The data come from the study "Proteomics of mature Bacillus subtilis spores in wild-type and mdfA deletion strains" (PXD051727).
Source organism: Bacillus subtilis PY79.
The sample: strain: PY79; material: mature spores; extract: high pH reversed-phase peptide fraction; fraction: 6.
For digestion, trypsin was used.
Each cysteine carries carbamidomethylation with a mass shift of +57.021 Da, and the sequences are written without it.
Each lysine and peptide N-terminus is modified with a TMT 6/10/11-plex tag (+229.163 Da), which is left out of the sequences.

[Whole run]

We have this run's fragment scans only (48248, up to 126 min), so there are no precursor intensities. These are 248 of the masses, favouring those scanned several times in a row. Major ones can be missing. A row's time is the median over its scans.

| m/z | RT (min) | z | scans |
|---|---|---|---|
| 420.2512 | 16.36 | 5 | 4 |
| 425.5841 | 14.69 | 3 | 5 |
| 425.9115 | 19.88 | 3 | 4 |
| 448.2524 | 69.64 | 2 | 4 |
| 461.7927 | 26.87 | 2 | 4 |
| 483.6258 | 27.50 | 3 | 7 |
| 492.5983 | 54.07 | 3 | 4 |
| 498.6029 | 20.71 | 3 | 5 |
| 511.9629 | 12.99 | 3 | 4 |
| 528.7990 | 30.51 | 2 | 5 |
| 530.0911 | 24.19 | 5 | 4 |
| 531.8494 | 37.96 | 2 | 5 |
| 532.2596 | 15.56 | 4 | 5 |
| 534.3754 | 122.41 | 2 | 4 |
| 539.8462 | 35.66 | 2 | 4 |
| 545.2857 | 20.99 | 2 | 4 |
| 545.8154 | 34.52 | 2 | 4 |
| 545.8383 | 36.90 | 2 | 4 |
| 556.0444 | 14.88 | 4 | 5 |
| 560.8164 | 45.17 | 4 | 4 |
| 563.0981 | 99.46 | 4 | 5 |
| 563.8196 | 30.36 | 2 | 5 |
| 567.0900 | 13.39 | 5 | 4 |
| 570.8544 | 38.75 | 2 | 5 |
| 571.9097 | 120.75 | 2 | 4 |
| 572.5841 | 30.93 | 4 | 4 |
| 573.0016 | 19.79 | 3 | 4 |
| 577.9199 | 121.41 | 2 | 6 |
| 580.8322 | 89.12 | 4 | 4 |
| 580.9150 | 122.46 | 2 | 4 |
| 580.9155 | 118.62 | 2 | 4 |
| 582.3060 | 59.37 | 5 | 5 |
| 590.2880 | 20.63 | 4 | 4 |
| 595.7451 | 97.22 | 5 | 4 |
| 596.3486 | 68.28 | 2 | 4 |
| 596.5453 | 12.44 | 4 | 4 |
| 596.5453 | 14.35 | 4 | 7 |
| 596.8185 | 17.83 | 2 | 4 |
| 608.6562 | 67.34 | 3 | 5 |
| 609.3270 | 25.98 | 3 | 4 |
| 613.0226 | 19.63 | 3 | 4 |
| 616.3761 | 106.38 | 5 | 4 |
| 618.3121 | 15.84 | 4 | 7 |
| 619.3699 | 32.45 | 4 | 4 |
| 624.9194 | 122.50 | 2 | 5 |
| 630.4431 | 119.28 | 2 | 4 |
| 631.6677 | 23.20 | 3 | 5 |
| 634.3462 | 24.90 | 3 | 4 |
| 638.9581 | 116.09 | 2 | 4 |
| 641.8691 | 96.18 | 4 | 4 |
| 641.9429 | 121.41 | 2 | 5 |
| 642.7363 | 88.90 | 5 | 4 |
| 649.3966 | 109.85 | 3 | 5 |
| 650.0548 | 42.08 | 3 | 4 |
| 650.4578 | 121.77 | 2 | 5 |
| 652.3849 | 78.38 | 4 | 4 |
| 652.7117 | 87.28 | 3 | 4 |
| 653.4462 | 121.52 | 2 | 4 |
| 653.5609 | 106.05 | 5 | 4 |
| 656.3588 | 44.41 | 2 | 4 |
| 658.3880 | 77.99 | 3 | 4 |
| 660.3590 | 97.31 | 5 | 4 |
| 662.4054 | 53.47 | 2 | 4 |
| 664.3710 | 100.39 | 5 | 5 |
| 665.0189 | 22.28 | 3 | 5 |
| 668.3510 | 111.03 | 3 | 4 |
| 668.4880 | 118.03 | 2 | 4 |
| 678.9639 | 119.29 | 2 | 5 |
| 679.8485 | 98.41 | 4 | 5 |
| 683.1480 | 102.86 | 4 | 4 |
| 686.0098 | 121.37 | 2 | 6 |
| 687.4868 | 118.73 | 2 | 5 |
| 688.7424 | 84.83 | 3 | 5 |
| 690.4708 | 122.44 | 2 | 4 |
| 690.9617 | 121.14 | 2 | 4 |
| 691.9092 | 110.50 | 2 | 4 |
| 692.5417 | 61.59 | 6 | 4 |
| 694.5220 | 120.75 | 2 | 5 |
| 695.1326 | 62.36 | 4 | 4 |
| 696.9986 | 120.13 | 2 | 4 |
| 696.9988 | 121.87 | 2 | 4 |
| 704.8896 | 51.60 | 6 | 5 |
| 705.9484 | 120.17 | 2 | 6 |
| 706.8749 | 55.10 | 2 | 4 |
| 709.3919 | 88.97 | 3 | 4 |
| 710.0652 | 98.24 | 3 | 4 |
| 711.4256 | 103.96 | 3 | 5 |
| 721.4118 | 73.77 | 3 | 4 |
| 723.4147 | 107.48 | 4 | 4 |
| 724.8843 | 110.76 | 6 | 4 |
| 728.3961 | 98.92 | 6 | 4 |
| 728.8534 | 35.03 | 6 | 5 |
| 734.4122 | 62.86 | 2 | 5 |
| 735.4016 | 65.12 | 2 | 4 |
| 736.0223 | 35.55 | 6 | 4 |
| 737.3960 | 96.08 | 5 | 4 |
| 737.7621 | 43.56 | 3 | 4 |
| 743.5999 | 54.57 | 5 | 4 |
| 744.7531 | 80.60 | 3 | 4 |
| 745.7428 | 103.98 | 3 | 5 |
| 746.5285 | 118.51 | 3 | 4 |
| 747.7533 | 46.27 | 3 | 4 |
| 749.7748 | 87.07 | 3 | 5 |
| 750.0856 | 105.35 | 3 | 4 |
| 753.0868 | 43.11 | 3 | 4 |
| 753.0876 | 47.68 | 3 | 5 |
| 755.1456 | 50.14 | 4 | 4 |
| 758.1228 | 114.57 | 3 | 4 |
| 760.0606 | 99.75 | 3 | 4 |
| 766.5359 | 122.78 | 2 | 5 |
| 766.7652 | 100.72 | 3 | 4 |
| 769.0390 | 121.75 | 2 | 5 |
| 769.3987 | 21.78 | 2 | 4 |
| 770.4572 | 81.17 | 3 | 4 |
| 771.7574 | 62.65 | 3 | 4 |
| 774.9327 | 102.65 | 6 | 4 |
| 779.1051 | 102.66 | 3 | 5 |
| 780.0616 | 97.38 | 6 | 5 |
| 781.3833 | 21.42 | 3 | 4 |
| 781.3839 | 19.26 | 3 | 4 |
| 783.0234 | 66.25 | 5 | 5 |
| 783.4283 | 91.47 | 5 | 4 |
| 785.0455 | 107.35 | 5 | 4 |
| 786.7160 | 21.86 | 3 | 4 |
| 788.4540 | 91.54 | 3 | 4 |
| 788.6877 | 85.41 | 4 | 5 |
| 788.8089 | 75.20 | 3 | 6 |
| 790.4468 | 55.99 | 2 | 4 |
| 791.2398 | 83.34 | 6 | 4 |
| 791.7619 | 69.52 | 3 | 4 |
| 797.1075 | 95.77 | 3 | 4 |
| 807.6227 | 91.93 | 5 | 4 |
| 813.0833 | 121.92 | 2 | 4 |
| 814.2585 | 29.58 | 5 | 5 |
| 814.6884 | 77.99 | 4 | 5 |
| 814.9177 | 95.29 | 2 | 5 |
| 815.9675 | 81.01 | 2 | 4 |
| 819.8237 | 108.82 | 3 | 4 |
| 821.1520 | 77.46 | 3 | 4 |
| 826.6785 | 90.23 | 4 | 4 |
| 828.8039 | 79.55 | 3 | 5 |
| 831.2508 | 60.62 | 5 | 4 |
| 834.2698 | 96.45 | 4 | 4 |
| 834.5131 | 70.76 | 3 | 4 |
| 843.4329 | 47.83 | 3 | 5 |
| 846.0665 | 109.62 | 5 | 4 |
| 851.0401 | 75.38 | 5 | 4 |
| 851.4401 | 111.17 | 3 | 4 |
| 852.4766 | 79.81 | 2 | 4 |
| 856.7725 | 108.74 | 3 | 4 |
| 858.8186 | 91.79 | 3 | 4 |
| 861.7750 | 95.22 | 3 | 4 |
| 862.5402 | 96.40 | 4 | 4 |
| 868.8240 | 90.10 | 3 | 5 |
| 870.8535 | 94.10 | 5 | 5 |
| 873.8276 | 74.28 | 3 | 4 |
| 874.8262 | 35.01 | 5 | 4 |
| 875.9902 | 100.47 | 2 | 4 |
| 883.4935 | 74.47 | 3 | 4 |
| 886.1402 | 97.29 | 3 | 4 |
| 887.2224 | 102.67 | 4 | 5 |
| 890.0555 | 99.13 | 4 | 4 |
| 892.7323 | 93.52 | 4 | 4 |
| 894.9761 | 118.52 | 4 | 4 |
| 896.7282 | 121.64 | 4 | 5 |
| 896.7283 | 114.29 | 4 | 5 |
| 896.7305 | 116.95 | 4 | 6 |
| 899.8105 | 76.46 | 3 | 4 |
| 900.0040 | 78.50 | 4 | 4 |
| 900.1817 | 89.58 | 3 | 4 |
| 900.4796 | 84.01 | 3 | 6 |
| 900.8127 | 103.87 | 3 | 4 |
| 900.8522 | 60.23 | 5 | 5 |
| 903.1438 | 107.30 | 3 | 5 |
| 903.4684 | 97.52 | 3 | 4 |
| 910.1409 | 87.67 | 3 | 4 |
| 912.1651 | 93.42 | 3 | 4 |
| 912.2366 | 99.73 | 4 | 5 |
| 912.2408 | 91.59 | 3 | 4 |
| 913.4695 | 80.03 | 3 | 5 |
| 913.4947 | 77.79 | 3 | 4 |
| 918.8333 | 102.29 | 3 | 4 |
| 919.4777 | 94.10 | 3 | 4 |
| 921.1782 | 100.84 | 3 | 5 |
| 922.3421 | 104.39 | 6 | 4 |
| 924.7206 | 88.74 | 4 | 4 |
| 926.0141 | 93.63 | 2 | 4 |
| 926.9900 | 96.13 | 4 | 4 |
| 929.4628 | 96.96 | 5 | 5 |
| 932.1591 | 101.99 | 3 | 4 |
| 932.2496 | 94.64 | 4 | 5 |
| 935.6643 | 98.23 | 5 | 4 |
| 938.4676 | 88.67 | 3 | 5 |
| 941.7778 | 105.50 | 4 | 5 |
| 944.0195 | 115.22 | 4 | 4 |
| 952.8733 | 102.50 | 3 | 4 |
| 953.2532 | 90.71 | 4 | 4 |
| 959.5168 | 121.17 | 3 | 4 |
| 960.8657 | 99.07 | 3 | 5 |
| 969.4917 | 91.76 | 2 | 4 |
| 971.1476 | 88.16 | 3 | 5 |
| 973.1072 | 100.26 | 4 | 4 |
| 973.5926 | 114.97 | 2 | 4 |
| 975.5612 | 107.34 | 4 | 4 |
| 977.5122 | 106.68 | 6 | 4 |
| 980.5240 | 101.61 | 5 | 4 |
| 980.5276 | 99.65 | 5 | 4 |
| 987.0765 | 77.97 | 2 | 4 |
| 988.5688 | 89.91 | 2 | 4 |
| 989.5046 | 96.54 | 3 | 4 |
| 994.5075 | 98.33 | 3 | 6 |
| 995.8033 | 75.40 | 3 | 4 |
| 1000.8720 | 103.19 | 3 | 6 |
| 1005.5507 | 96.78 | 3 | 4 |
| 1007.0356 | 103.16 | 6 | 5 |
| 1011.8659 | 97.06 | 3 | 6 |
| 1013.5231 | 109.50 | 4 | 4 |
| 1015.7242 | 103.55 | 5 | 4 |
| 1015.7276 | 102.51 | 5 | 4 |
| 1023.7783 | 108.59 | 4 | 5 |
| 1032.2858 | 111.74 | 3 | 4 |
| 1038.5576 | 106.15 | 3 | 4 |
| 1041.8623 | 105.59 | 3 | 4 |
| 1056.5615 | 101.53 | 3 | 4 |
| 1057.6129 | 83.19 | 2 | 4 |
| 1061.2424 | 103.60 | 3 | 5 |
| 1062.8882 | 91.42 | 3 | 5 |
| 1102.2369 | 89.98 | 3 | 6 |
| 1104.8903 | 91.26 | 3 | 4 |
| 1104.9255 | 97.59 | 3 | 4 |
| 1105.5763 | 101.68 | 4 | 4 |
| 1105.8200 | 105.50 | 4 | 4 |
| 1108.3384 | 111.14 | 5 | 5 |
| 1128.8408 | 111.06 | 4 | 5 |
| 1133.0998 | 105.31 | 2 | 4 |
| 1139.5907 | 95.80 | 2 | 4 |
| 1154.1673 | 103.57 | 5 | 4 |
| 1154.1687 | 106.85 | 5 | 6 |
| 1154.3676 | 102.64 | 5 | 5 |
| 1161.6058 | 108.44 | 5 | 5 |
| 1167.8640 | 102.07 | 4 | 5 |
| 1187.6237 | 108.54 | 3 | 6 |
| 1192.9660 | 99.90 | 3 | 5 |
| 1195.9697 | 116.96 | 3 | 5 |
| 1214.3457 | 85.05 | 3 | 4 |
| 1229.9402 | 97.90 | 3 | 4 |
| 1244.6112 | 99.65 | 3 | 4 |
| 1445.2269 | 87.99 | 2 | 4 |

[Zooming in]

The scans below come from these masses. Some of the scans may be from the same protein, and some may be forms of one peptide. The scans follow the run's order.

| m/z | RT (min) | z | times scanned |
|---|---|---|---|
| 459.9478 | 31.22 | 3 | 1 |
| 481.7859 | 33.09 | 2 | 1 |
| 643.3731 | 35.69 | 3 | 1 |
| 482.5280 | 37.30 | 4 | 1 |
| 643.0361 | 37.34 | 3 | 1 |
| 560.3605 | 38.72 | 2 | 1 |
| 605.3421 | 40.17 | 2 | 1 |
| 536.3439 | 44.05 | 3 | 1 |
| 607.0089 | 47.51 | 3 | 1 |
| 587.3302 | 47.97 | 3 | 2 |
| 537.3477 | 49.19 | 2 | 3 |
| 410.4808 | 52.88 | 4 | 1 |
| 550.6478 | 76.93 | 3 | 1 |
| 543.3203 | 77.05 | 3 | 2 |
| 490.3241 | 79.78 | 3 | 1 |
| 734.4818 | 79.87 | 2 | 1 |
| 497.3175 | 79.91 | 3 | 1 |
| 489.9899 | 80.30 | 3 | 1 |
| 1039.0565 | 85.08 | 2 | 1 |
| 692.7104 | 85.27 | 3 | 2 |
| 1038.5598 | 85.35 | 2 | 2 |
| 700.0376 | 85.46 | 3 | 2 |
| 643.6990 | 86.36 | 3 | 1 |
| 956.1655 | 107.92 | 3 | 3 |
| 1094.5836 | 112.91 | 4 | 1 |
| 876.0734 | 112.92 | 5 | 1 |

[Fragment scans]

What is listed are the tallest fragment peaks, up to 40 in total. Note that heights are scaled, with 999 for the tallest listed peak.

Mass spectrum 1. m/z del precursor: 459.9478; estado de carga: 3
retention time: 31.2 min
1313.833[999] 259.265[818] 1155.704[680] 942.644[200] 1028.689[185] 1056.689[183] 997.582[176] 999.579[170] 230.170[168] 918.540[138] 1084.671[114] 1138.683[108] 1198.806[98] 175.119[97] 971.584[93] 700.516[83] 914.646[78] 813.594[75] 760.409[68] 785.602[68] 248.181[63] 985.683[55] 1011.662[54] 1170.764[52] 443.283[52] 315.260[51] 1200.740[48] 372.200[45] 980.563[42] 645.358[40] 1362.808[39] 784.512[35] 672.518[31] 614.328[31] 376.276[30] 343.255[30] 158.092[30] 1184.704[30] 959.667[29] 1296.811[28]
Identified fragments: 175.119 -> y1, 343.255 -> b1, 700.516 -> b2, 813.594 -> b3, 942.644 -> b4, 1056.689 -> b5, 158.092 -> y1-NH3, 372.200 -> y3-CH4SO, 614.328 -> y5-CH4SO, 971.584 -> y6-CH4SO, 315.260 -> a1, 672.518 -> a2, 785.602 -> a3, 914.646 -> a4, 1028.689 -> a5, 230.170 -> intact tag
First choice: IKIENM[Oxidation]R
P(correct): 99%
Protein: Protein YloV (yloV, O34751)

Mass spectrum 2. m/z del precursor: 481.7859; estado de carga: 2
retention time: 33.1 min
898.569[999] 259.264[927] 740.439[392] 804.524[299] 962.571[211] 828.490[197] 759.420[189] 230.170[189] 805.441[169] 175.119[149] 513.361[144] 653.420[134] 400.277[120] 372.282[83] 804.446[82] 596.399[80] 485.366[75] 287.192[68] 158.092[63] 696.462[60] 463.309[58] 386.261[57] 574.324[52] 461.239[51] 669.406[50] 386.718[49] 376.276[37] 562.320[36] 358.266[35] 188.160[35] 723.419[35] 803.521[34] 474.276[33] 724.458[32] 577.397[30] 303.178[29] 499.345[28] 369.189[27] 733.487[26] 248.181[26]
Identified fragments: 175.119 -> y1, 303.178 -> y3, 287.192 -> b1, 400.277 -> b2, 513.361 -> b3, 158.092 -> y1-NH3, 596.399 -> b4-CH4SO, 653.420 -> b5-CH4SO, 724.458 -> b6-CH4SO, 372.282 -> a2, 485.366 -> a3, 962.571 -> prec, 230.170 -> intact tag
First choice: GLLM[Oxidation]GAR
P(correct): 90%
Protein: Protein YloV (yloV, O34751)

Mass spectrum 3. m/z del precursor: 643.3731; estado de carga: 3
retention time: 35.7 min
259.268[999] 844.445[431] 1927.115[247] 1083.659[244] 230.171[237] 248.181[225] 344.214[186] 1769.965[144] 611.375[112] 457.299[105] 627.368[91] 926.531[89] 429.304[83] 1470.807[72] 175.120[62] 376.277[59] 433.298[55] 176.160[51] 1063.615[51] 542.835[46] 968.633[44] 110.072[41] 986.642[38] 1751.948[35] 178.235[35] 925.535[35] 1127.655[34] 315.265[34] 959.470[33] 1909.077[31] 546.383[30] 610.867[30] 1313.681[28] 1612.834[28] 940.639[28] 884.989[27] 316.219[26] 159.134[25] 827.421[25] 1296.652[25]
Identified fragments: 175.120 -> y1, 844.445 -> y6, 959.470 -> y7, 1470.807 -> y10, 344.214 -> b1, 457.299 -> b2, 611.375 -> b4, 968.633 -> b5, 1083.659 -> b6, 610.867 -> b7++, 827.421 -> y6-NH3, 316.219 -> a1, 429.304 -> a2, 940.639 -> a5, 627.368 -> internal-PGKN[Deamidated], 110.072 -> H immonium, 230.171 -> intact tag
First choice: NIPGKN[Deamidated]HLQQYR via the M+1 peak
P(correct): 90%
Protein: Spore photoproduct lyase (splB, P37956)

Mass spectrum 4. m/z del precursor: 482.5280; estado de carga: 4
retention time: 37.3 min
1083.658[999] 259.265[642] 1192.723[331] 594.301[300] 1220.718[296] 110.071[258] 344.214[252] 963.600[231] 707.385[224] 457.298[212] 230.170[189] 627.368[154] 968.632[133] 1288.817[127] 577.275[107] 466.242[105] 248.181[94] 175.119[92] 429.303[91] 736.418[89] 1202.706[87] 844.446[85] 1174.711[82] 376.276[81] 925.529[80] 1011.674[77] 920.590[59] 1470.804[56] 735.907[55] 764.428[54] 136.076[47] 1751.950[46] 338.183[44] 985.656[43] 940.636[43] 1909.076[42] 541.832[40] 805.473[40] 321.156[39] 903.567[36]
Identified fragments: 175.119 -> y1, 338.183 -> y2, 466.242 -> y3, 594.301 -> y4, 707.385 -> y5, 844.446 -> y6, 1470.804 -> y10, 735.907 -> y10++, 344.214 -> b1, 457.298 -> b2, 968.632 -> b5, 1083.658 -> b6, 1220.718 -> b7, 321.156 -> y2-NH3, 577.275 -> y4-NH3, 1202.706 -> b7-H2O, 429.303 -> a2, 940.636 -> a5, 1192.723 -> a7, 627.368 -> internal-PGKN[Deamidated], 764.428 -> internal-PGKN[Deamidated]H, 110.071 -> H immonium, 136.076 -> Y immonium, 230.170 -> intact tag
First choice: NIPGKN[Deamidated]HLQQYR
P(correct): 99%
Protein: Spore photoproduct lyase (splB, P37956)

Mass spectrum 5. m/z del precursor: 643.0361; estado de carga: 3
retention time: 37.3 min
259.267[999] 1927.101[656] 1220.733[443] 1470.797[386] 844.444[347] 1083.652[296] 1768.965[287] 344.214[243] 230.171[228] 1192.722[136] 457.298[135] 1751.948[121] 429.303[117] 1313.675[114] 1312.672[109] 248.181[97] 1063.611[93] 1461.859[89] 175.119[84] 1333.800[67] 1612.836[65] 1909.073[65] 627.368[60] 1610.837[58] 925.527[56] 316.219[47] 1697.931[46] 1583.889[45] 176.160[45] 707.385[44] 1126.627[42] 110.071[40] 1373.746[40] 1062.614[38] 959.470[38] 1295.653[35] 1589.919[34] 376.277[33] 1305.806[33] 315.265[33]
Same neutral mass as scan 4, at another charge and at about the same time. The peaks in common include that scan's b1, b2, b6, y1, y5, y6 and y10.
Identified fragments: 175.119 -> y1, 707.385 -> y5, 844.444 -> y6, 959.470 -> y7, 1373.746 -> y9, 1470.797 -> y10, 1583.889 -> y11, 344.214 -> b1, 457.298 -> b2, 1083.652 -> b6, 1333.800 -> b8, 1461.859 -> b9, 1589.919 -> b10, 316.219 -> a1, 429.303 -> a2, 1305.806 -> a8, 1927.101 -> prec, 627.368 -> internal-PGKN[Deamidated], 110.071 -> H immonium, 230.171 -> intact tag
First choice: NIPGKN[Deamidated]HLQQYR
P(correct): 99%
Protein: Spore photoproduct lyase (splB, P37956)

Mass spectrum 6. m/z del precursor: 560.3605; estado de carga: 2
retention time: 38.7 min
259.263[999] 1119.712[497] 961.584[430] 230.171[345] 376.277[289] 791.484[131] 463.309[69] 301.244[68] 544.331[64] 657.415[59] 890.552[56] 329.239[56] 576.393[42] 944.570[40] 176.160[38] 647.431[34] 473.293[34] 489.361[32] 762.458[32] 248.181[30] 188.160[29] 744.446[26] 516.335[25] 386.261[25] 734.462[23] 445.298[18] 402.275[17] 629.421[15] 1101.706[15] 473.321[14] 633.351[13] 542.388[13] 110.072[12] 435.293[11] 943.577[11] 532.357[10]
Identified fragments: 376.277 -> y1, 463.309 -> y2, 576.393 -> y3, 647.431 -> y4, 734.462 -> y5, 791.484 -> y6, 329.239 -> b1, 386.261 -> b2, 473.293 -> b3, 544.331 -> b4, 657.415 -> b5, 744.446 -> b6, 629.421 -> y4-H2O, 301.244 -> a1, 445.298 -> a3, 516.335 -> a4, 1119.712 -> prec, 230.171 -> intact tag
First choice: VGSALSK
P(correct): 99%
Protein: Protein YloV (yloV, O34751)

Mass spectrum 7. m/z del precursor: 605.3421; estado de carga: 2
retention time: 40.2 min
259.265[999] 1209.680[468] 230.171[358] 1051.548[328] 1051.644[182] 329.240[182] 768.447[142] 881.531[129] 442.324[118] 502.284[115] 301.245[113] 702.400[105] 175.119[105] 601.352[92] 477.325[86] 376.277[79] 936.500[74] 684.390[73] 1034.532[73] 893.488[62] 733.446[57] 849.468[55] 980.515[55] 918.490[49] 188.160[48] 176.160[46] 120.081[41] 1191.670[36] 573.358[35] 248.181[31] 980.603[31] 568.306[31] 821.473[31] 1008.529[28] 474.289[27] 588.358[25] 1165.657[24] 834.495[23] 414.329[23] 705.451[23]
Identified fragments: 175.119 -> y1, 893.488 -> y8, 502.284 -> b3, 601.352 -> b4, 702.400 -> b5, 849.468 -> b6, 936.500 -> b7, 684.390 -> b5-H2O, 918.490 -> b7-H2O, 474.289 -> a3, 573.358 -> a4, 821.473 -> a6, 1209.680 -> prec, 120.081 -> F immonium, 230.171 -> intact tag
First choice: SGQVTFSVR
P(correct): 99%
Protein: Protein YloV (yloV, O34751)

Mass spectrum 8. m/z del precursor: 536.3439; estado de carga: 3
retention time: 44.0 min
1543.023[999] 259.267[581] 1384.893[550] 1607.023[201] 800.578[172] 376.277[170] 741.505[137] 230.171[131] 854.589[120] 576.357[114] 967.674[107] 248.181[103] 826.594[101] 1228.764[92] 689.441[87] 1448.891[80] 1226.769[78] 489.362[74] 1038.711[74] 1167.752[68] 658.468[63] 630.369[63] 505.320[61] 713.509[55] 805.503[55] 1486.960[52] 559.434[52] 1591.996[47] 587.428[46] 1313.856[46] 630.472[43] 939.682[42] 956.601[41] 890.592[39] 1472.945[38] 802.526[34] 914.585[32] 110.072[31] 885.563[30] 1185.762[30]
Identified fragments: 376.277 -> y1, 505.320 -> y2, 576.357 -> y3, 689.441 -> y4, 802.526 -> y5, 587.428 -> b1, 658.468 -> b2, 805.503 -> b3, 885.563 -> y6-CH4SO, 956.601 -> y7-CH4SO, 741.505 -> b3-CH4SO, 854.589 -> b4-CH4SO, 967.674 -> b5-CH4SO, 1038.711 -> b6-CH4SO, 1167.752 -> b7-CH4SO, 559.434 -> a1, 630.472 -> a2, 1607.023 -> prec, 230.171 -> intact tag
First choice: KAM[Oxidation]ILAEK
P(correct): 90%
Protein: Protein YloV (yloV, O34751)

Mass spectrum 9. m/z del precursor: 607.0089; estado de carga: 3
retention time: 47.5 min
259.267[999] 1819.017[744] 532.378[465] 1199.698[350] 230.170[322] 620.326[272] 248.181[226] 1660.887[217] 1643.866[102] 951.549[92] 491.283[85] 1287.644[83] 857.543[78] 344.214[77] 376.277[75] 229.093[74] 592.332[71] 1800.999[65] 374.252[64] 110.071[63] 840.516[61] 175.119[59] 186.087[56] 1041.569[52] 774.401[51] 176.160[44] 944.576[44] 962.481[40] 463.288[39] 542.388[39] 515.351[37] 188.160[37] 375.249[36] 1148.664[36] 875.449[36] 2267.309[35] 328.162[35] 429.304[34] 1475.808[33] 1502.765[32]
Identified fragments: 175.119 -> y1, 532.378 -> y2, 857.543 -> y5, 944.576 -> y6, 1199.698 -> y9, 1475.808 -> y11, 344.214 -> b1, 491.283 -> b2, 620.326 -> b3, 774.401 -> b5, 875.449 -> b6, 962.481 -> b7, 1287.644 -> b10, 515.351 -> y2-NH3, 840.516 -> y5-NH3, 463.288 -> a2, 592.332 -> a3, 1819.017 -> prec, 230.170 -> intact tag
First choice: NFEPGTSPLDKR
P(correct): 99%
Protein: Spore photoproduct lyase (splB, P37956)

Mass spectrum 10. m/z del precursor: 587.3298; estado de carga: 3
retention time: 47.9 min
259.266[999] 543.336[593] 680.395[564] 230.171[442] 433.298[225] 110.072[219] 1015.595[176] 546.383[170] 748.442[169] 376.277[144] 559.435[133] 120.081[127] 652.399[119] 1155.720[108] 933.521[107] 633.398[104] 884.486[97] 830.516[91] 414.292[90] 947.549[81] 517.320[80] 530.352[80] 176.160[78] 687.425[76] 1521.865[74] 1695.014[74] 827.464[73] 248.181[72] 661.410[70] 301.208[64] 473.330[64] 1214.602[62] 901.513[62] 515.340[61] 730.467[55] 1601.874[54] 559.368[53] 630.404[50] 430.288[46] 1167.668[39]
Identified fragments: 376.277 -> y1, 433.298 -> y2, 546.383 -> y3, 661.410 -> y4, 748.442 -> y5, 933.521 -> y7, 301.208 -> b1, 414.292 -> b2, 543.336 -> b3, 680.395 -> b4, 827.464 -> b5, 884.486 -> b6, 1214.602 -> b9, 515.340 -> a3, 652.399 -> a4, 110.072 -> H immonium, 120.081 -> F immonium, 230.171 -> intact tag
First choice: AIEHFGQSDLGK
P(correct): 99%
Protein: Spore photoproduct lyase (splB, P37956)

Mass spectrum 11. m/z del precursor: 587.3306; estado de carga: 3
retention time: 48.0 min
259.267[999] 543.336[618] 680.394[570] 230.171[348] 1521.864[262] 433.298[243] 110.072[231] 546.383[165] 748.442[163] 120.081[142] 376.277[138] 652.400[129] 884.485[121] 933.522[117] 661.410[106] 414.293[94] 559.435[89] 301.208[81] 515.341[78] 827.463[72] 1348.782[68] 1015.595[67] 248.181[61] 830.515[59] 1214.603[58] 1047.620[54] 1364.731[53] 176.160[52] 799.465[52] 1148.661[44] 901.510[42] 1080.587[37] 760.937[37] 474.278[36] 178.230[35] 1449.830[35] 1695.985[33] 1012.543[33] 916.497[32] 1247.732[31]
Same precursor as scan 10 and at about the same time. Shared peaks include scan 10's b6, b9, y1, y2, y3, y4, y5 and y7.
Identified fragments: 376.277 -> y1, 433.298 -> y2, 546.383 -> y3, 661.410 -> y4, 748.442 -> y5, 933.522 -> y7, 1080.587 -> y8, 301.208 -> b1, 414.293 -> b2, 543.336 -> b3, 680.394 -> b4, 827.463 -> b5, 884.485 -> b6, 1012.543 -> b7, 1214.603 -> b9, 916.497 -> y7-NH3, 515.341 -> a3, 652.400 -> a4, 799.465 -> a5, 110.072 -> H immonium, 120.081 -> F immonium, 230.171 -> intact tag
First choice: AIEHFGQSDLGK
P(correct): 99%
Protein: Spore photoproduct lyase (splB, P37956)

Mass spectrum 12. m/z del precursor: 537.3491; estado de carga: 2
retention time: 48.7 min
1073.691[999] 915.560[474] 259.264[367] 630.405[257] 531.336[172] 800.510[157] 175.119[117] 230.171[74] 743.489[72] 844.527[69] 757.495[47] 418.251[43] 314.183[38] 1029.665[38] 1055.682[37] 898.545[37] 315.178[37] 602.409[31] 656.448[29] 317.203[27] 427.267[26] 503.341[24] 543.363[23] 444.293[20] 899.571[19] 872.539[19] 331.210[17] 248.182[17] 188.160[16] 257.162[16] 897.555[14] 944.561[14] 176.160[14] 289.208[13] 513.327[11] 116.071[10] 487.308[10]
Identified fragments: 175.119 -> y1, 331.210 -> y3, 444.293 -> y4, 543.363 -> y5, 656.448 -> y6, 757.495 -> y7, 317.203 -> b1, 418.251 -> b2, 531.336 -> b3, 630.405 -> b4, 743.489 -> b5, 800.510 -> b6, 899.571 -> b7, 257.162 -> y2-NH3, 314.183 -> y3-NH3, 427.267 -> y4-NH3, 513.327 -> b3-H2O, 289.208 -> a1, 503.341 -> a3, 602.409 -> a4, 1073.691 -> prec, 230.171 -> intact tag
First choice: STLVIGVR
P(correct): 99%
Protein: Spore photoproduct lyase (splB, P37956)

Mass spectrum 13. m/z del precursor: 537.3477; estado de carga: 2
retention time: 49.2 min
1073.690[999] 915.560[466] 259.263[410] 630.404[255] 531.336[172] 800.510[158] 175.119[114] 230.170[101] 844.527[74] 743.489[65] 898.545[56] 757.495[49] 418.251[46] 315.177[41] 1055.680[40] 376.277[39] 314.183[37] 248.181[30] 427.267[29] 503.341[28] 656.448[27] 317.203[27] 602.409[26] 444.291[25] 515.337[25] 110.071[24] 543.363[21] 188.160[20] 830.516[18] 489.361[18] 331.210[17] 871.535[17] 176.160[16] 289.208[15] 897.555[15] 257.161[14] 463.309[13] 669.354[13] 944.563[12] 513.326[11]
The same precursor as scan 12. The peaks in common include that scan's b5, b6, y1, y3, y4, y5, y6 and y7.
Identified fragments: 175.119 -> y1, 331.210 -> y3, 444.291 -> y4, 543.363 -> y5, 656.448 -> y6, 757.495 -> y7, 317.203 -> b1, 418.251 -> b2, 531.336 -> b3, 630.404 -> b4, 743.489 -> b5, 800.510 -> b6, 257.161 -> y2-NH3, 314.183 -> y3-NH3, 427.267 -> y4-NH3, 513.326 -> b3-H2O, 289.208 -> a1, 503.341 -> a3, 602.409 -> a4, 1073.690 -> prec, 230.170 -> intact tag
First choice: STLVIGVR
P(correct): 99%
Protein: Spore photoproduct lyase (splB, P37956)

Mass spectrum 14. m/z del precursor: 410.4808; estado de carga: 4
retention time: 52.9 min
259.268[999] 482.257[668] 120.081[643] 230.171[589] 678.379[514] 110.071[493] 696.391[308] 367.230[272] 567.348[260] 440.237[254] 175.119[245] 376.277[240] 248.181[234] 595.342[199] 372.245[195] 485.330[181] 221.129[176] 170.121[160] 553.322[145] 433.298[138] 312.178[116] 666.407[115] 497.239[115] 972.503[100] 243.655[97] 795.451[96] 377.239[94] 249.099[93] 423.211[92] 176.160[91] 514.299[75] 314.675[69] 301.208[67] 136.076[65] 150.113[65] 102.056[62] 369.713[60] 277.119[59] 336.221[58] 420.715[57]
Identified fragments: 175.119 -> y1, 312.178 -> y2, 440.237 -> y3, 553.322 -> y4, 666.407 -> y5, 795.451 -> y6, 367.230 -> b1, 482.257 -> b2, 595.342 -> b3, 696.391 -> b4, 972.503 -> b6, 423.211 -> y3-NH3, 678.379 -> b4-H2O, 567.348 -> a3, 277.119 -> internal-FE, 102.056 -> E immonium, 110.071 -> H immonium, 120.081 -> F immonium, 230.171 -> intact tag
First choice: HDITFELIQHR via the M+1 peak
P(correct): 99%
Protein: Spore photoproduct lyase (splB, P37956)

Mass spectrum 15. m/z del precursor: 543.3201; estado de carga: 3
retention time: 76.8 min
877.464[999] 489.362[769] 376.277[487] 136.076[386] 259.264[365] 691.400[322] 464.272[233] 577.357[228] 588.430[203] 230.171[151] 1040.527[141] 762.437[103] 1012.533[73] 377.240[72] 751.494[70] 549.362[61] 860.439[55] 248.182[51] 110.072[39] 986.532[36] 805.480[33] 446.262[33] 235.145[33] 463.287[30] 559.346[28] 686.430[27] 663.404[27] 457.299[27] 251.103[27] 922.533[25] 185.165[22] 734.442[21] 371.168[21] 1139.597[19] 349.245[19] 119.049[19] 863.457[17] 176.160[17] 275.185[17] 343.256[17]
Identified fragments: 376.277 -> y1, 489.362 -> y2, 588.430 -> y3, 751.494 -> y4, 377.240 -> b1, 464.272 -> b2, 577.357 -> b3, 691.400 -> b4, 762.437 -> b5, 877.464 -> b6, 1040.527 -> b7, 1139.597 -> b8, 446.262 -> b2-H2O, 559.346 -> b3-H2O, 860.439 -> b6-NH3, 349.245 -> a1, 549.362 -> a3, 663.404 -> a4, 734.442 -> a5, 1012.533 -> a7, 136.076 -> Y immonium, 230.171 -> intact tag
First choice: FSINADYVIK
P(correct): 99%
Protein: Spore photoproduct lyase (splB, P37956)

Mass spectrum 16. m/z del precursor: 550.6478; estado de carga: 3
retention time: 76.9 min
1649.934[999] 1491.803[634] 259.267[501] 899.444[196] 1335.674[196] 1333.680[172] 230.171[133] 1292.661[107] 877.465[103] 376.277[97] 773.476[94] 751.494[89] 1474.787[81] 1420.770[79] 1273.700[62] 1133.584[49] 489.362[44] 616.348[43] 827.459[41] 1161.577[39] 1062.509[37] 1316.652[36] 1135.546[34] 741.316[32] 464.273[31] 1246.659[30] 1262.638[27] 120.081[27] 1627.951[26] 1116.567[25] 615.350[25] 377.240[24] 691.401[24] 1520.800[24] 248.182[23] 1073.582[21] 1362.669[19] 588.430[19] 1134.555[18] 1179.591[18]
Relative to scan 15, the neutral mass is about 21.98 Da heavier. The peaks in common include that scan's b1, b2, b4, y1, y2, y3 and y4. Moved by the same mass: that scan's b6 to 899.444, b7 to 1062.509, b8 to 1161.577.
Identified fragments: 376.277 -> y1, 489.362 -> y2, 588.430 -> y3, 751.494 -> y4, 1073.582 -> y7, 1273.700 -> y9, 377.240 -> b1, 464.273 -> b2, 691.401 -> b4, 899.444 -> b6, 1062.509 -> b7, 1161.577 -> b8, 1133.584 -> a8, 1649.934 -> prec, 120.081 -> F immonium, 230.171 -> intact tag
First choice: FSINADYVIK plus a sodium ion in place of a proton (+21.982 Da), site not determined
P(correct): 90%
Protein: Spore photoproduct lyase (splB, P37956)

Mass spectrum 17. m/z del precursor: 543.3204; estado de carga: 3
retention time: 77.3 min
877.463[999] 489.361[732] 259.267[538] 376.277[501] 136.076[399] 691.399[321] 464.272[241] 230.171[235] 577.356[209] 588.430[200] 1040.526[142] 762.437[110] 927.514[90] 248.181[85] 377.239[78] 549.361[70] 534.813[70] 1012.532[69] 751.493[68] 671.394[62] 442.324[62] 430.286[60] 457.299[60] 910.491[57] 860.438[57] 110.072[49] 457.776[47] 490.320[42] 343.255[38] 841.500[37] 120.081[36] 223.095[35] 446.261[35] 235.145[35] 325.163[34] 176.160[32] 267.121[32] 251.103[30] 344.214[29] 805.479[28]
The same precursor as scan 15. Shared peaks include that scan's b4, b5, b6, b7, y1, y2, y3 and y4.
Identified fragments: 376.277 -> y1, 489.361 -> y2, 588.430 -> y3, 751.493 -> y4, 377.239 -> b1, 464.272 -> b2, 577.356 -> b3, 691.399 -> b4, 762.437 -> b5, 877.463 -> b6, 1040.526 -> b7, 446.261 -> b2-H2O, 860.438 -> b6-NH3, 549.361 -> a3, 1012.532 -> a7, 120.081 -> F immonium, 136.076 -> Y immonium, 230.171 -> intact tag
First choice: FSINADYVIK
P(correct): 99%
Protein: Spore photoproduct lyase (splB, P37956)

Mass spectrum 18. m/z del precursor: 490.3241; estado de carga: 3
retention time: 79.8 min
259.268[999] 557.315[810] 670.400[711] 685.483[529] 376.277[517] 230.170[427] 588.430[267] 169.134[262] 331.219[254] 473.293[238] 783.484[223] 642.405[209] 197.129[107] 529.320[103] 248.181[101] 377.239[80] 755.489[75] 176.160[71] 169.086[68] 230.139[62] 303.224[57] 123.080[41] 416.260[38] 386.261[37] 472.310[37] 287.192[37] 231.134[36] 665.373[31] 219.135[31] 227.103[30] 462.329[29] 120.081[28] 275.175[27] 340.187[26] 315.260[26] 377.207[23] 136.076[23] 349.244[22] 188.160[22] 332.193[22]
Identified fragments: 376.277 -> y1, 588.430 -> y3, 685.483 -> y4, 331.219 -> b1, 557.315 -> b3, 670.400 -> b4, 783.484 -> b5, 303.224 -> a1, 529.320 -> a3, 642.405 -> a4, 755.489 -> a5, 169.134 -> internal-PV-CO, 197.129 -> internal-PV, 227.103 -> internal-PE, 340.187 -> internal-PEL, 230.170 -> intact tag
First choice: TPELLPVLK via the M+1 peak
P(correct): 99%
Protein: Protein YloV (yloV, O34751)

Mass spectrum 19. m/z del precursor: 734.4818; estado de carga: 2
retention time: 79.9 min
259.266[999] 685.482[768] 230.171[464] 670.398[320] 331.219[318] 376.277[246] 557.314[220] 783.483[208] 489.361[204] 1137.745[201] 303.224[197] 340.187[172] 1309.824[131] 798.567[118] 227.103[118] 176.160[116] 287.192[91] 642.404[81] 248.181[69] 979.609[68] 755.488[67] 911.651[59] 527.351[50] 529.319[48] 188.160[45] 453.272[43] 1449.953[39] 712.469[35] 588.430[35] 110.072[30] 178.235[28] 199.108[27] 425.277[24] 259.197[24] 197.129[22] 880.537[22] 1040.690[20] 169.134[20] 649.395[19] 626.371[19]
Identified fragments: 376.277 -> y1, 489.361 -> y2, 588.430 -> y3, 685.482 -> y4, 798.567 -> y5, 911.651 -> y6, 1040.690 -> y7, 1137.745 -> y8, 331.219 -> b1, 557.314 -> b3, 670.398 -> b4, 783.483 -> b5, 880.537 -> b6, 979.609 -> b7, 303.224 -> a1, 529.319 -> a3, 642.404 -> a4, 755.488 -> a5, 169.134 -> internal-PV-CO, 197.129 -> internal-PV, 199.108 -> internal-PE-CO, 227.103 -> internal-PE, 340.187 -> internal-PEL, 453.272 -> internal-PELL, 649.395 -> internal-PELLPV, 230.171 -> intact tag
First choice: TPELLPVLK
P(correct): 99%
Protein: Protein YloV (yloV, O34751)

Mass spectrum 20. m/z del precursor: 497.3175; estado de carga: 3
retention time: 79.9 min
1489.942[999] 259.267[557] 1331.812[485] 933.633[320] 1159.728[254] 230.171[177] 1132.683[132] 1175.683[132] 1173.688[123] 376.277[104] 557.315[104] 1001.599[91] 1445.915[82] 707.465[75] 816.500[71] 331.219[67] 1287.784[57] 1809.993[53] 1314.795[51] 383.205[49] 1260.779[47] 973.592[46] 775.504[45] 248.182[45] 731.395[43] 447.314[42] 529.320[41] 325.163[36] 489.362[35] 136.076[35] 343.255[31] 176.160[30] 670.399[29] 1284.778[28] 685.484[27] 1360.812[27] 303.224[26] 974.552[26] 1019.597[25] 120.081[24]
Identified fragments: none
First choice: unassigned

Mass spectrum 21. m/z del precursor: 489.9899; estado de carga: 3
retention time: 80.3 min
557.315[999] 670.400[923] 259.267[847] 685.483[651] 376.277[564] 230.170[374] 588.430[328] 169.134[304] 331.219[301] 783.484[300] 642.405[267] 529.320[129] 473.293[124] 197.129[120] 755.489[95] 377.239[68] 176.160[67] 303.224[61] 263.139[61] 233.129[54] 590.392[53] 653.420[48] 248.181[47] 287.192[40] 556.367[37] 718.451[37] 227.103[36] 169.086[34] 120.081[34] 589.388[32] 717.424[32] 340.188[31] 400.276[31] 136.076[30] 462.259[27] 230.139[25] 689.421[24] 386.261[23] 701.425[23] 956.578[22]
Same neutral mass as scan 19, at another charge and at about the same time. Recurring here: scan 19's b1, b3, b4, b5, y1, y3 and y4.
Identified fragments: 376.277 -> y1, 588.430 -> y3, 685.483 -> y4, 331.219 -> b1, 557.315 -> b3, 670.400 -> b4, 783.484 -> b5, 303.224 -> a1, 400.276 -> a2, 529.320 -> a3, 642.405 -> a4, 755.489 -> a5, 169.134 -> internal-PV-CO, 197.129 -> internal-PV, 227.103 -> internal-PE, 340.188 -> internal-PEL, 230.170 -> intact tag
First choice: TPELLPVLK
P(correct): 99%
Protein: Protein YloV (yloV, O34751)

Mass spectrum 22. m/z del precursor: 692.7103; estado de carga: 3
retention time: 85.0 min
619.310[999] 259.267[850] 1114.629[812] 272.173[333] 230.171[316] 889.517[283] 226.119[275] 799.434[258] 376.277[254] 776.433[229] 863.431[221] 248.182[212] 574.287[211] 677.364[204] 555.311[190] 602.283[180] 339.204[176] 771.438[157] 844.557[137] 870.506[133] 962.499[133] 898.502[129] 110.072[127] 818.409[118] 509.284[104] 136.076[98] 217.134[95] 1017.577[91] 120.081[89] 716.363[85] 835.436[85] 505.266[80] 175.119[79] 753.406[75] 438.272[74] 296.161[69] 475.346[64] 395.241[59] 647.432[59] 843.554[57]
Identified fragments: 175.119 -> y1, 272.173 -> y2, 677.364 -> y5, 776.433 -> y6, 889.517 -> y7, 1017.577 -> y8, 1114.629 -> y9, 505.266 -> b2, 619.310 -> b3, 716.363 -> b4, 863.431 -> b5, 962.499 -> b6, 555.311 -> b3-CH4SO, 602.283 -> b3-NH3, 799.434 -> b5-CH4SO, 898.502 -> b6-CH4SO, 835.436 -> a5, 226.119 -> internal-PQ, 339.204 -> internal-PQL, 438.272 -> internal-VPQL, 120.081 -> F immonium, 136.076 -> Y immonium, 230.171 -> intact tag
First choice: M[Oxidation]QNPFVPQLVYIEPR
P(correct): 99%
Protein: Spore photoproduct lyase (splB, P37956)

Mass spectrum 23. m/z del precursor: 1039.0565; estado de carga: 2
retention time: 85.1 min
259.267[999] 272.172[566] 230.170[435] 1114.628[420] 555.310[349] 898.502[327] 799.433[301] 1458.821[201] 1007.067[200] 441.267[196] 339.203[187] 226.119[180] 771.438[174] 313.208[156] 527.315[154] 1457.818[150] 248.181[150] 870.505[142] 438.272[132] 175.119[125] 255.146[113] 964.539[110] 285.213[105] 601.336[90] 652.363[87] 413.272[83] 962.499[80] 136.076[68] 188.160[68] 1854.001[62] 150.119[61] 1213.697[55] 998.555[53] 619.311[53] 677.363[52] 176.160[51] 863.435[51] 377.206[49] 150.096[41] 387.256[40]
Identified fragments: 175.119 -> y1, 272.172 -> y2, 677.363 -> y5, 1114.628 -> y9, 1213.697 -> y10, 1457.818 -> y12, 377.206 -> b1, 619.311 -> b3, 863.435 -> b5, 962.499 -> b6, 255.146 -> y2-NH3, 441.267 -> b2-CH4SO, 555.310 -> b3-CH4SO, 652.363 -> b4-CH4SO, 799.433 -> b5-CH4SO, 898.502 -> b6-CH4SO, 339.203 -> internal-PQL, 438.272 -> internal-VPQL, 601.336 -> internal-PQLVY, 136.076 -> Y immonium, 230.170 -> intact tag, 1458.821 -> y12 isotope
First choice: M[Oxidation]QNPFVPQLVYIEPR via the M+1 peak
P(correct): 90%
Protein: Spore photoproduct lyase (splB, P37956)

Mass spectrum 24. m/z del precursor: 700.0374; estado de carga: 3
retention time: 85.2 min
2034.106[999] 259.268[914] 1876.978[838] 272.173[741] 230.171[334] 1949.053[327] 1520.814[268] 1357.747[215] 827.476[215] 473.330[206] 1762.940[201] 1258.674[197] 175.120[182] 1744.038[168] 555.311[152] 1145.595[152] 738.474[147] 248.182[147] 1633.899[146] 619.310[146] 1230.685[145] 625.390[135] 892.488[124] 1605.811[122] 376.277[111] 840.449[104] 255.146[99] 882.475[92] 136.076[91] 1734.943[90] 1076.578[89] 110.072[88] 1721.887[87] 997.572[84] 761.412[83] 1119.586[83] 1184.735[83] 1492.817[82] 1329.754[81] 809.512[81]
Identified fragments: 175.120 -> y1, 272.173 -> y2, 1721.887 -> y14, 619.310 -> b3, 255.146 -> y2-NH3, 1119.586 -> y9-NH3, 555.311 -> b3-CH4SO, 1762.940 -> b13-CH4SO, 136.076 -> Y immonium, 230.171 -> intact tag
First choice: M[Oxidation]QNPFVPQLVYIEPR with a sodium ion in place of a proton (+21.982 Da); the site is not settled
P(correct): 40%
Protein: Spore photoproduct lyase (splB, P37956), if the peptide is right

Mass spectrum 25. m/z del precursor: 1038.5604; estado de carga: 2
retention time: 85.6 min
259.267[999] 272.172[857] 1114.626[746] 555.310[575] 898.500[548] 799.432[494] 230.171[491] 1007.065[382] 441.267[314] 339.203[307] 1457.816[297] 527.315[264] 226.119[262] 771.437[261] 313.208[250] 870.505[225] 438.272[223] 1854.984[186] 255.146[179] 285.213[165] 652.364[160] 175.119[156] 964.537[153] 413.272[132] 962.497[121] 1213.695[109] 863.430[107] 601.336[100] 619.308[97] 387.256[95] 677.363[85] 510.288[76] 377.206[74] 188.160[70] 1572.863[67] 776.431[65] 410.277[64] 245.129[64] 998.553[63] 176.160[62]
The same neutral mass as scan 22, in a different charge state. The peaks in common include scan 22's b3, b5, b6, y1, y2, y5, y6 and y9.
Identified fragments: 175.119 -> y1, 272.172 -> y2, 677.363 -> y5, 776.431 -> y6, 1114.626 -> y9, 1213.695 -> y10, 1457.816 -> y12, 377.206 -> b1, 619.308 -> b3, 863.430 -> b5, 962.497 -> b6, 255.146 -> y2-NH3, 441.267 -> b2-CH4SO, 555.310 -> b3-CH4SO, 652.364 -> b4-CH4SO, 799.432 -> b5-CH4SO, 898.500 -> b6-CH4SO, 339.203 -> internal-PQL, 438.272 -> internal-VPQL, 601.336 -> internal-PQLVY, 230.171 -> intact tag
First choice: M[Oxidation]QNPFVPQLVYIEPR
P(correct): 99%
Protein: Spore photoproduct lyase (splB, P37956)

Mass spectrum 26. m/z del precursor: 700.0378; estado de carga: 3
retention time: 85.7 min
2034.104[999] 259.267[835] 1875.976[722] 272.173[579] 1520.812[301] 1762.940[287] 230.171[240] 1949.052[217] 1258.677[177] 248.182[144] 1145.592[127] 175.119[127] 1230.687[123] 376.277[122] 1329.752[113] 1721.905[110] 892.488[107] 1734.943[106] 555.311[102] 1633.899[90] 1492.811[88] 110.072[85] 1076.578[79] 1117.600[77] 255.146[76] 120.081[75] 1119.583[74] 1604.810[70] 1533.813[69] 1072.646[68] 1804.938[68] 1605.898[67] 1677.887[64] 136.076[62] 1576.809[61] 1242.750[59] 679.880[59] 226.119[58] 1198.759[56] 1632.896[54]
Identified fragments: 175.119 -> y1, 272.173 -> y2, 1721.905 -> y14, 255.146 -> y2-NH3, 1119.583 -> y9-NH3, 1576.809 -> y13-NH3, 555.311 -> b3-CH4SO, 1762.940 -> b13-CH4SO, 120.081 -> F immonium, 136.076 -> Y immonium, 230.171 -> intact tag
First choice: M[Oxidation]QNPFVPQLVYIEPR, carrying a sodium ion in place of a proton (+21.982 Da) at an undetermined site
P(correct): 40%
Protein: Spore photoproduct lyase (splB, P37956), if the peptide is right

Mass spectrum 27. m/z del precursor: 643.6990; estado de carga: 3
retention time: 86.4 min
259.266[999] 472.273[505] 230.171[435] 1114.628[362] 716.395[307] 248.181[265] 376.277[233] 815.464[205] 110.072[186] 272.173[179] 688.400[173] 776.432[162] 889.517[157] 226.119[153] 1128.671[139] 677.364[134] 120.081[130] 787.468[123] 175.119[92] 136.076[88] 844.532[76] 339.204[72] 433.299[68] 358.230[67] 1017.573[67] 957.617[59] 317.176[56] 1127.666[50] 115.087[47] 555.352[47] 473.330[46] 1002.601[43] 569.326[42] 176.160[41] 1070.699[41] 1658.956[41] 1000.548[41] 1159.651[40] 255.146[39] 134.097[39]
Compared with scan 25, this peptide measures about 147.03 Da lighter. Recurring here: scan 25's y1, y2, y5, y6 and y9. Moved by the same mass: scan 25's b3 to 472.273 (b2 here), b5 to 716.395 (b4 here), b6 to 815.464 (b5 here).
Identified fragments: 175.119 -> y1, 272.173 -> y2, 677.364 -> y5, 776.432 -> y6, 889.517 -> y7, 1017.573 -> y8, 1114.628 -> y9, 358.230 -> b1, 472.273 -> b2, 569.326 -> b3, 716.395 -> b4, 815.464 -> b5, 255.146 -> y2-NH3, 1000.548 -> y8-NH3, 688.400 -> a4, 787.468 -> a5, 226.119 -> internal-PQ, 339.204 -> internal-PQL, 120.081 -> F immonium, 136.076 -> Y immonium, 230.171 -> intact tag
First choice: QNPFVPQLVYIEPR
P(correct): 99%
Protein: Spore photoproduct lyase (splB, P37956)

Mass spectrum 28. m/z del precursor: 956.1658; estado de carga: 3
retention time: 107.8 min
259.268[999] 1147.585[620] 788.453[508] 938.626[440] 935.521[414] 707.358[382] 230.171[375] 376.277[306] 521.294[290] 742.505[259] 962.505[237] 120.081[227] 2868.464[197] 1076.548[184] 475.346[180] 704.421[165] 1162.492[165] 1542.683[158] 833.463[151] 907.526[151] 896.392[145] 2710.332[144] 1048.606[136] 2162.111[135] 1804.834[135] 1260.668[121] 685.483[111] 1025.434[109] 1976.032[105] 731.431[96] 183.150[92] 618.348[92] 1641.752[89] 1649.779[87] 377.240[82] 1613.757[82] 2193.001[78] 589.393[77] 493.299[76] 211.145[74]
Identified fragments: 896.392 -> y7, 1025.434 -> y8, 1162.492 -> y9, 521.294 -> b3, 618.348 -> b4, 731.431 -> b5, 788.453 -> b6, 935.521 -> b7, 1048.606 -> b8, 493.299 -> a3, 907.526 -> a7, 120.081 -> F immonium, 230.171 -> intact tag
First choice: AGYPLGFIVAPIYIHEGWEEGYR
P(correct): 90%
Protein: Spore photoproduct lyase (splB, P37956)
Probably mixed in: VFLDEENAIATVQTGIPVGPLVK, 3+, precursor 956.89. Ions: 376.277 -> y1, 475.346 -> y2, 589.393 -> b3, 685.483 -> y4, 704.421 -> b4, 742.505 -> y5, 833.463 -> b5, 938.626 -> y7, 962.505 -> b6, 1076.548 -> b7, 1147.585 -> b8, 1260.668 -> b9

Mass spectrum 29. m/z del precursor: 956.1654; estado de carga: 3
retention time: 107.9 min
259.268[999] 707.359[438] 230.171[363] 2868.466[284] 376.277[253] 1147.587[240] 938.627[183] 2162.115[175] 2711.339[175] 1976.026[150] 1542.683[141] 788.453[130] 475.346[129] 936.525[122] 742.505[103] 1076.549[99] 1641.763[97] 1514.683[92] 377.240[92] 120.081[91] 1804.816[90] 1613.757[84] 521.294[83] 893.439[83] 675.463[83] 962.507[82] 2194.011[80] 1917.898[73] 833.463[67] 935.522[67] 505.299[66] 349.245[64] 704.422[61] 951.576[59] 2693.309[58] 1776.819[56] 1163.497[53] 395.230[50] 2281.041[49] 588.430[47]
Same precursor as scan 28 and at about the same time. The peaks in common include that scan's b3, b6 and b7.
Identified fragments: 521.294 -> b3, 788.453 -> b6, 935.522 -> b7, 120.081 -> F immonium, 230.171 -> intact tag
First choice: AGYPLGFIVAPIYIHEGWEEGYR
P(correct): 60%
Protein: Spore photoproduct lyase (splB, P37956), if the peptide is right
Probably mixed in: VFLDEENAIATVQTGIPVGPLVK, 3+, precursor 956.89. Ions: 376.277 -> y1, 475.346 -> y2, 588.430 -> y3, 704.422 -> b4, 742.505 -> y5, 833.463 -> b5, 938.627 -> y7, 962.507 -> b6, 1076.549 -> b7, 1147.587 -> b8

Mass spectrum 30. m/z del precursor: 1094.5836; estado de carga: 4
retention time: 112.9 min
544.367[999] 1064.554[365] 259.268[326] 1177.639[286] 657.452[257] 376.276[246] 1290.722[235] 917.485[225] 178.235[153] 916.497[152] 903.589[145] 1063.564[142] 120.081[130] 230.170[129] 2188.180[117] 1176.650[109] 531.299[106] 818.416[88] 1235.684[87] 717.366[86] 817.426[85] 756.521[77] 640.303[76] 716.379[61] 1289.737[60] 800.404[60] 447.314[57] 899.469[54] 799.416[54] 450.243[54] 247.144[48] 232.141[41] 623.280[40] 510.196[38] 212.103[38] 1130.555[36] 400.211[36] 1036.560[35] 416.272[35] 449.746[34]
Identified fragments: 376.276 -> y1, 447.314 -> y2, 544.367 -> y3, 657.452 -> y4, 756.521 -> y5, 903.589 -> y6, 416.272 -> b2, 531.299 -> b3, 717.366 -> b5, 818.416 -> b6, 917.485 -> b7, 1064.554 -> b8, 1177.639 -> b9, 1290.722 -> b10, 800.404 -> b6-H2O, 899.469 -> b7-H2O, 1036.560 -> a8, 2188.180 -> prec++, 212.103 -> internal-PN, 247.144 -> internal-VF, 640.303 -> internal-PNNSNI, 120.081 -> F immonium, 230.170 -> intact tag
First choice: SVN[Deamidated]ADTVFILPNNSNIIM[Oxidation]AANQAASVVDEQVFVIPAK
P(correct): 80%
Protein: Protein YloV (yloV, O34751), if the peptide is right

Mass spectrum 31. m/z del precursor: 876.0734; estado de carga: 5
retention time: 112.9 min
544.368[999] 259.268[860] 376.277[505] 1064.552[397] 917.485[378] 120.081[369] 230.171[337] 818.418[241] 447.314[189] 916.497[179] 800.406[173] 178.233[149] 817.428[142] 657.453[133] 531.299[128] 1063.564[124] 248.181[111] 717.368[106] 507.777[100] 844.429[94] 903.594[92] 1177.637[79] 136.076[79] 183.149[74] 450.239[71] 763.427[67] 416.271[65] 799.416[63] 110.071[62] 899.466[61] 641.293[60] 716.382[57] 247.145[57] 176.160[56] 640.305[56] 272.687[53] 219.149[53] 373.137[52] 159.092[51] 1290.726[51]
Identified fragments: 376.277 -> y1, 447.314 -> y2, 544.368 -> y3, 272.687 -> y3++, 657.453 -> y4, 903.594 -> y6, 416.271 -> b2, 531.299 -> b3, 717.368 -> b5, 818.418 -> b6, 917.485 -> b7, 1064.552 -> b8, 1177.637 -> b9, 1290.726 -> b10, 800.406 -> b6-H2O, 899.466 -> b7-H2O, 219.149 -> internal-VF-CO, 247.145 -> internal-VF, 373.137 -> internal-DEQ, 640.305 -> internal-PNNSNI, 120.081 -> F immonium, 230.171 -> intact tag
First choice: SVN[Deamidated]ADTVFILPNNSNIIM[Oxidation]AANQAASVVDEQVFVIPAK via the M+1 peak
P(correct): 75%
Protein: Protein YloV (yloV, O34751), if the peptide is right

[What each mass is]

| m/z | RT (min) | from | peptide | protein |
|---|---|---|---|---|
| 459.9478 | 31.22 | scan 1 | IKIENM[Oxidation]R | yloV |
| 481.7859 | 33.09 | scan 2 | GLLM[Oxidation]GAR | yloV |
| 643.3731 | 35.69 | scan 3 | NIPGKN[Deamidated]HLQQYR via the M+1 peak | splB |
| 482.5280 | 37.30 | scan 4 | NIPGKN[Deamidated]HLQQYR | splB |
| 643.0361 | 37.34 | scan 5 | NIPGKN[Deamidated]HLQQYR | splB |
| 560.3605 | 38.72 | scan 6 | VGSALSK | yloV |
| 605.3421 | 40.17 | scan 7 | SGQVTFSVR | yloV |
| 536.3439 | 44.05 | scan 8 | KAM[Oxidation]ILAEK | yloV |
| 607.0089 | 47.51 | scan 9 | NFEPGTSPLDKR | splB |
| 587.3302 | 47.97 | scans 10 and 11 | AIEHFGQSDLGK | splB |
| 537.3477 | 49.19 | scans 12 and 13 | STLVIGVR | splB |
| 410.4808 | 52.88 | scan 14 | HDITFELIQHR via the M+1 peak | splB |
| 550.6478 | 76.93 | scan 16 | FSINADYVIK and a sodium ion in place of a proton (+21.982 Da), position not fixed by the fragments | splB |
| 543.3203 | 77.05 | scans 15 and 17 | FSINADYVIK | splB |
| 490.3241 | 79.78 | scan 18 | TPELLPVLK via the M+1 peak | yloV |
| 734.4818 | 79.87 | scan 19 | TPELLPVLK | yloV |
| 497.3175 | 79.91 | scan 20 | not assigned | - |
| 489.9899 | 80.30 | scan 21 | TPELLPVLK | yloV |
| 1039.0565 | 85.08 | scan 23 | M[Oxidation]QNPFVPQLVYIEPR via the M+1 peak | splB |
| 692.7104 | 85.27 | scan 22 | M[Oxidation]QNPFVPQLVYIEPR | splB |
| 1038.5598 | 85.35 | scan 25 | M[Oxidation]QNPFVPQLVYIEPR | splB |
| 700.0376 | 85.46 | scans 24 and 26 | M[Oxidation]QNPFVPQLVYIEPR, carrying a sodium ion in place of a proton (+21.982 Da) at an undetermined site (only a guess) | splB, if the peptide is right |
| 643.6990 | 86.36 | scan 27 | QNPFVPQLVYIEPR | splB |
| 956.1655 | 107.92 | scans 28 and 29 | AGYPLGFIVAPIYIHEGWEEGYR | splB |
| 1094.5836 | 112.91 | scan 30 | SVN[Deamidated]ADTVFILPNNSNIIM[Oxidation]AANQAASVVDEQVFVIPAK (uncertain) | yloV, if the peptide is right |
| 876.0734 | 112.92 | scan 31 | SVN[Deamidated]ADTVFILPNNSNIIM[Oxidation]AANQAASVVDEQVFVIPAK via the M+1 peak (uncertain) | yloV, if the peptide is right |

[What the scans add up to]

- Scans 1, 2, 6, 7, 8, 18, 19 and 21: 6 peptides of Protein YloV (yloV, O34751). These scans cover residues 68-81, 143-150, 172-180, 307-313 and 451-459 of its 553 residues. Scans 30 and 31 may belong here too.
- Scans 3, 4, 5, 9, 10, 11, 12, 13, 14, 15, 16, 17, 22, 23, 25, 27 and 28: 9 peptides of Spore photoproduct lyase (splB, P37956). These scans cover residues 1-15, 47-58, 62-69, 158-169, 195-216, 226-248 and 264-274 of its 342 residues. Scans 24, 26 and 29 may belong here too.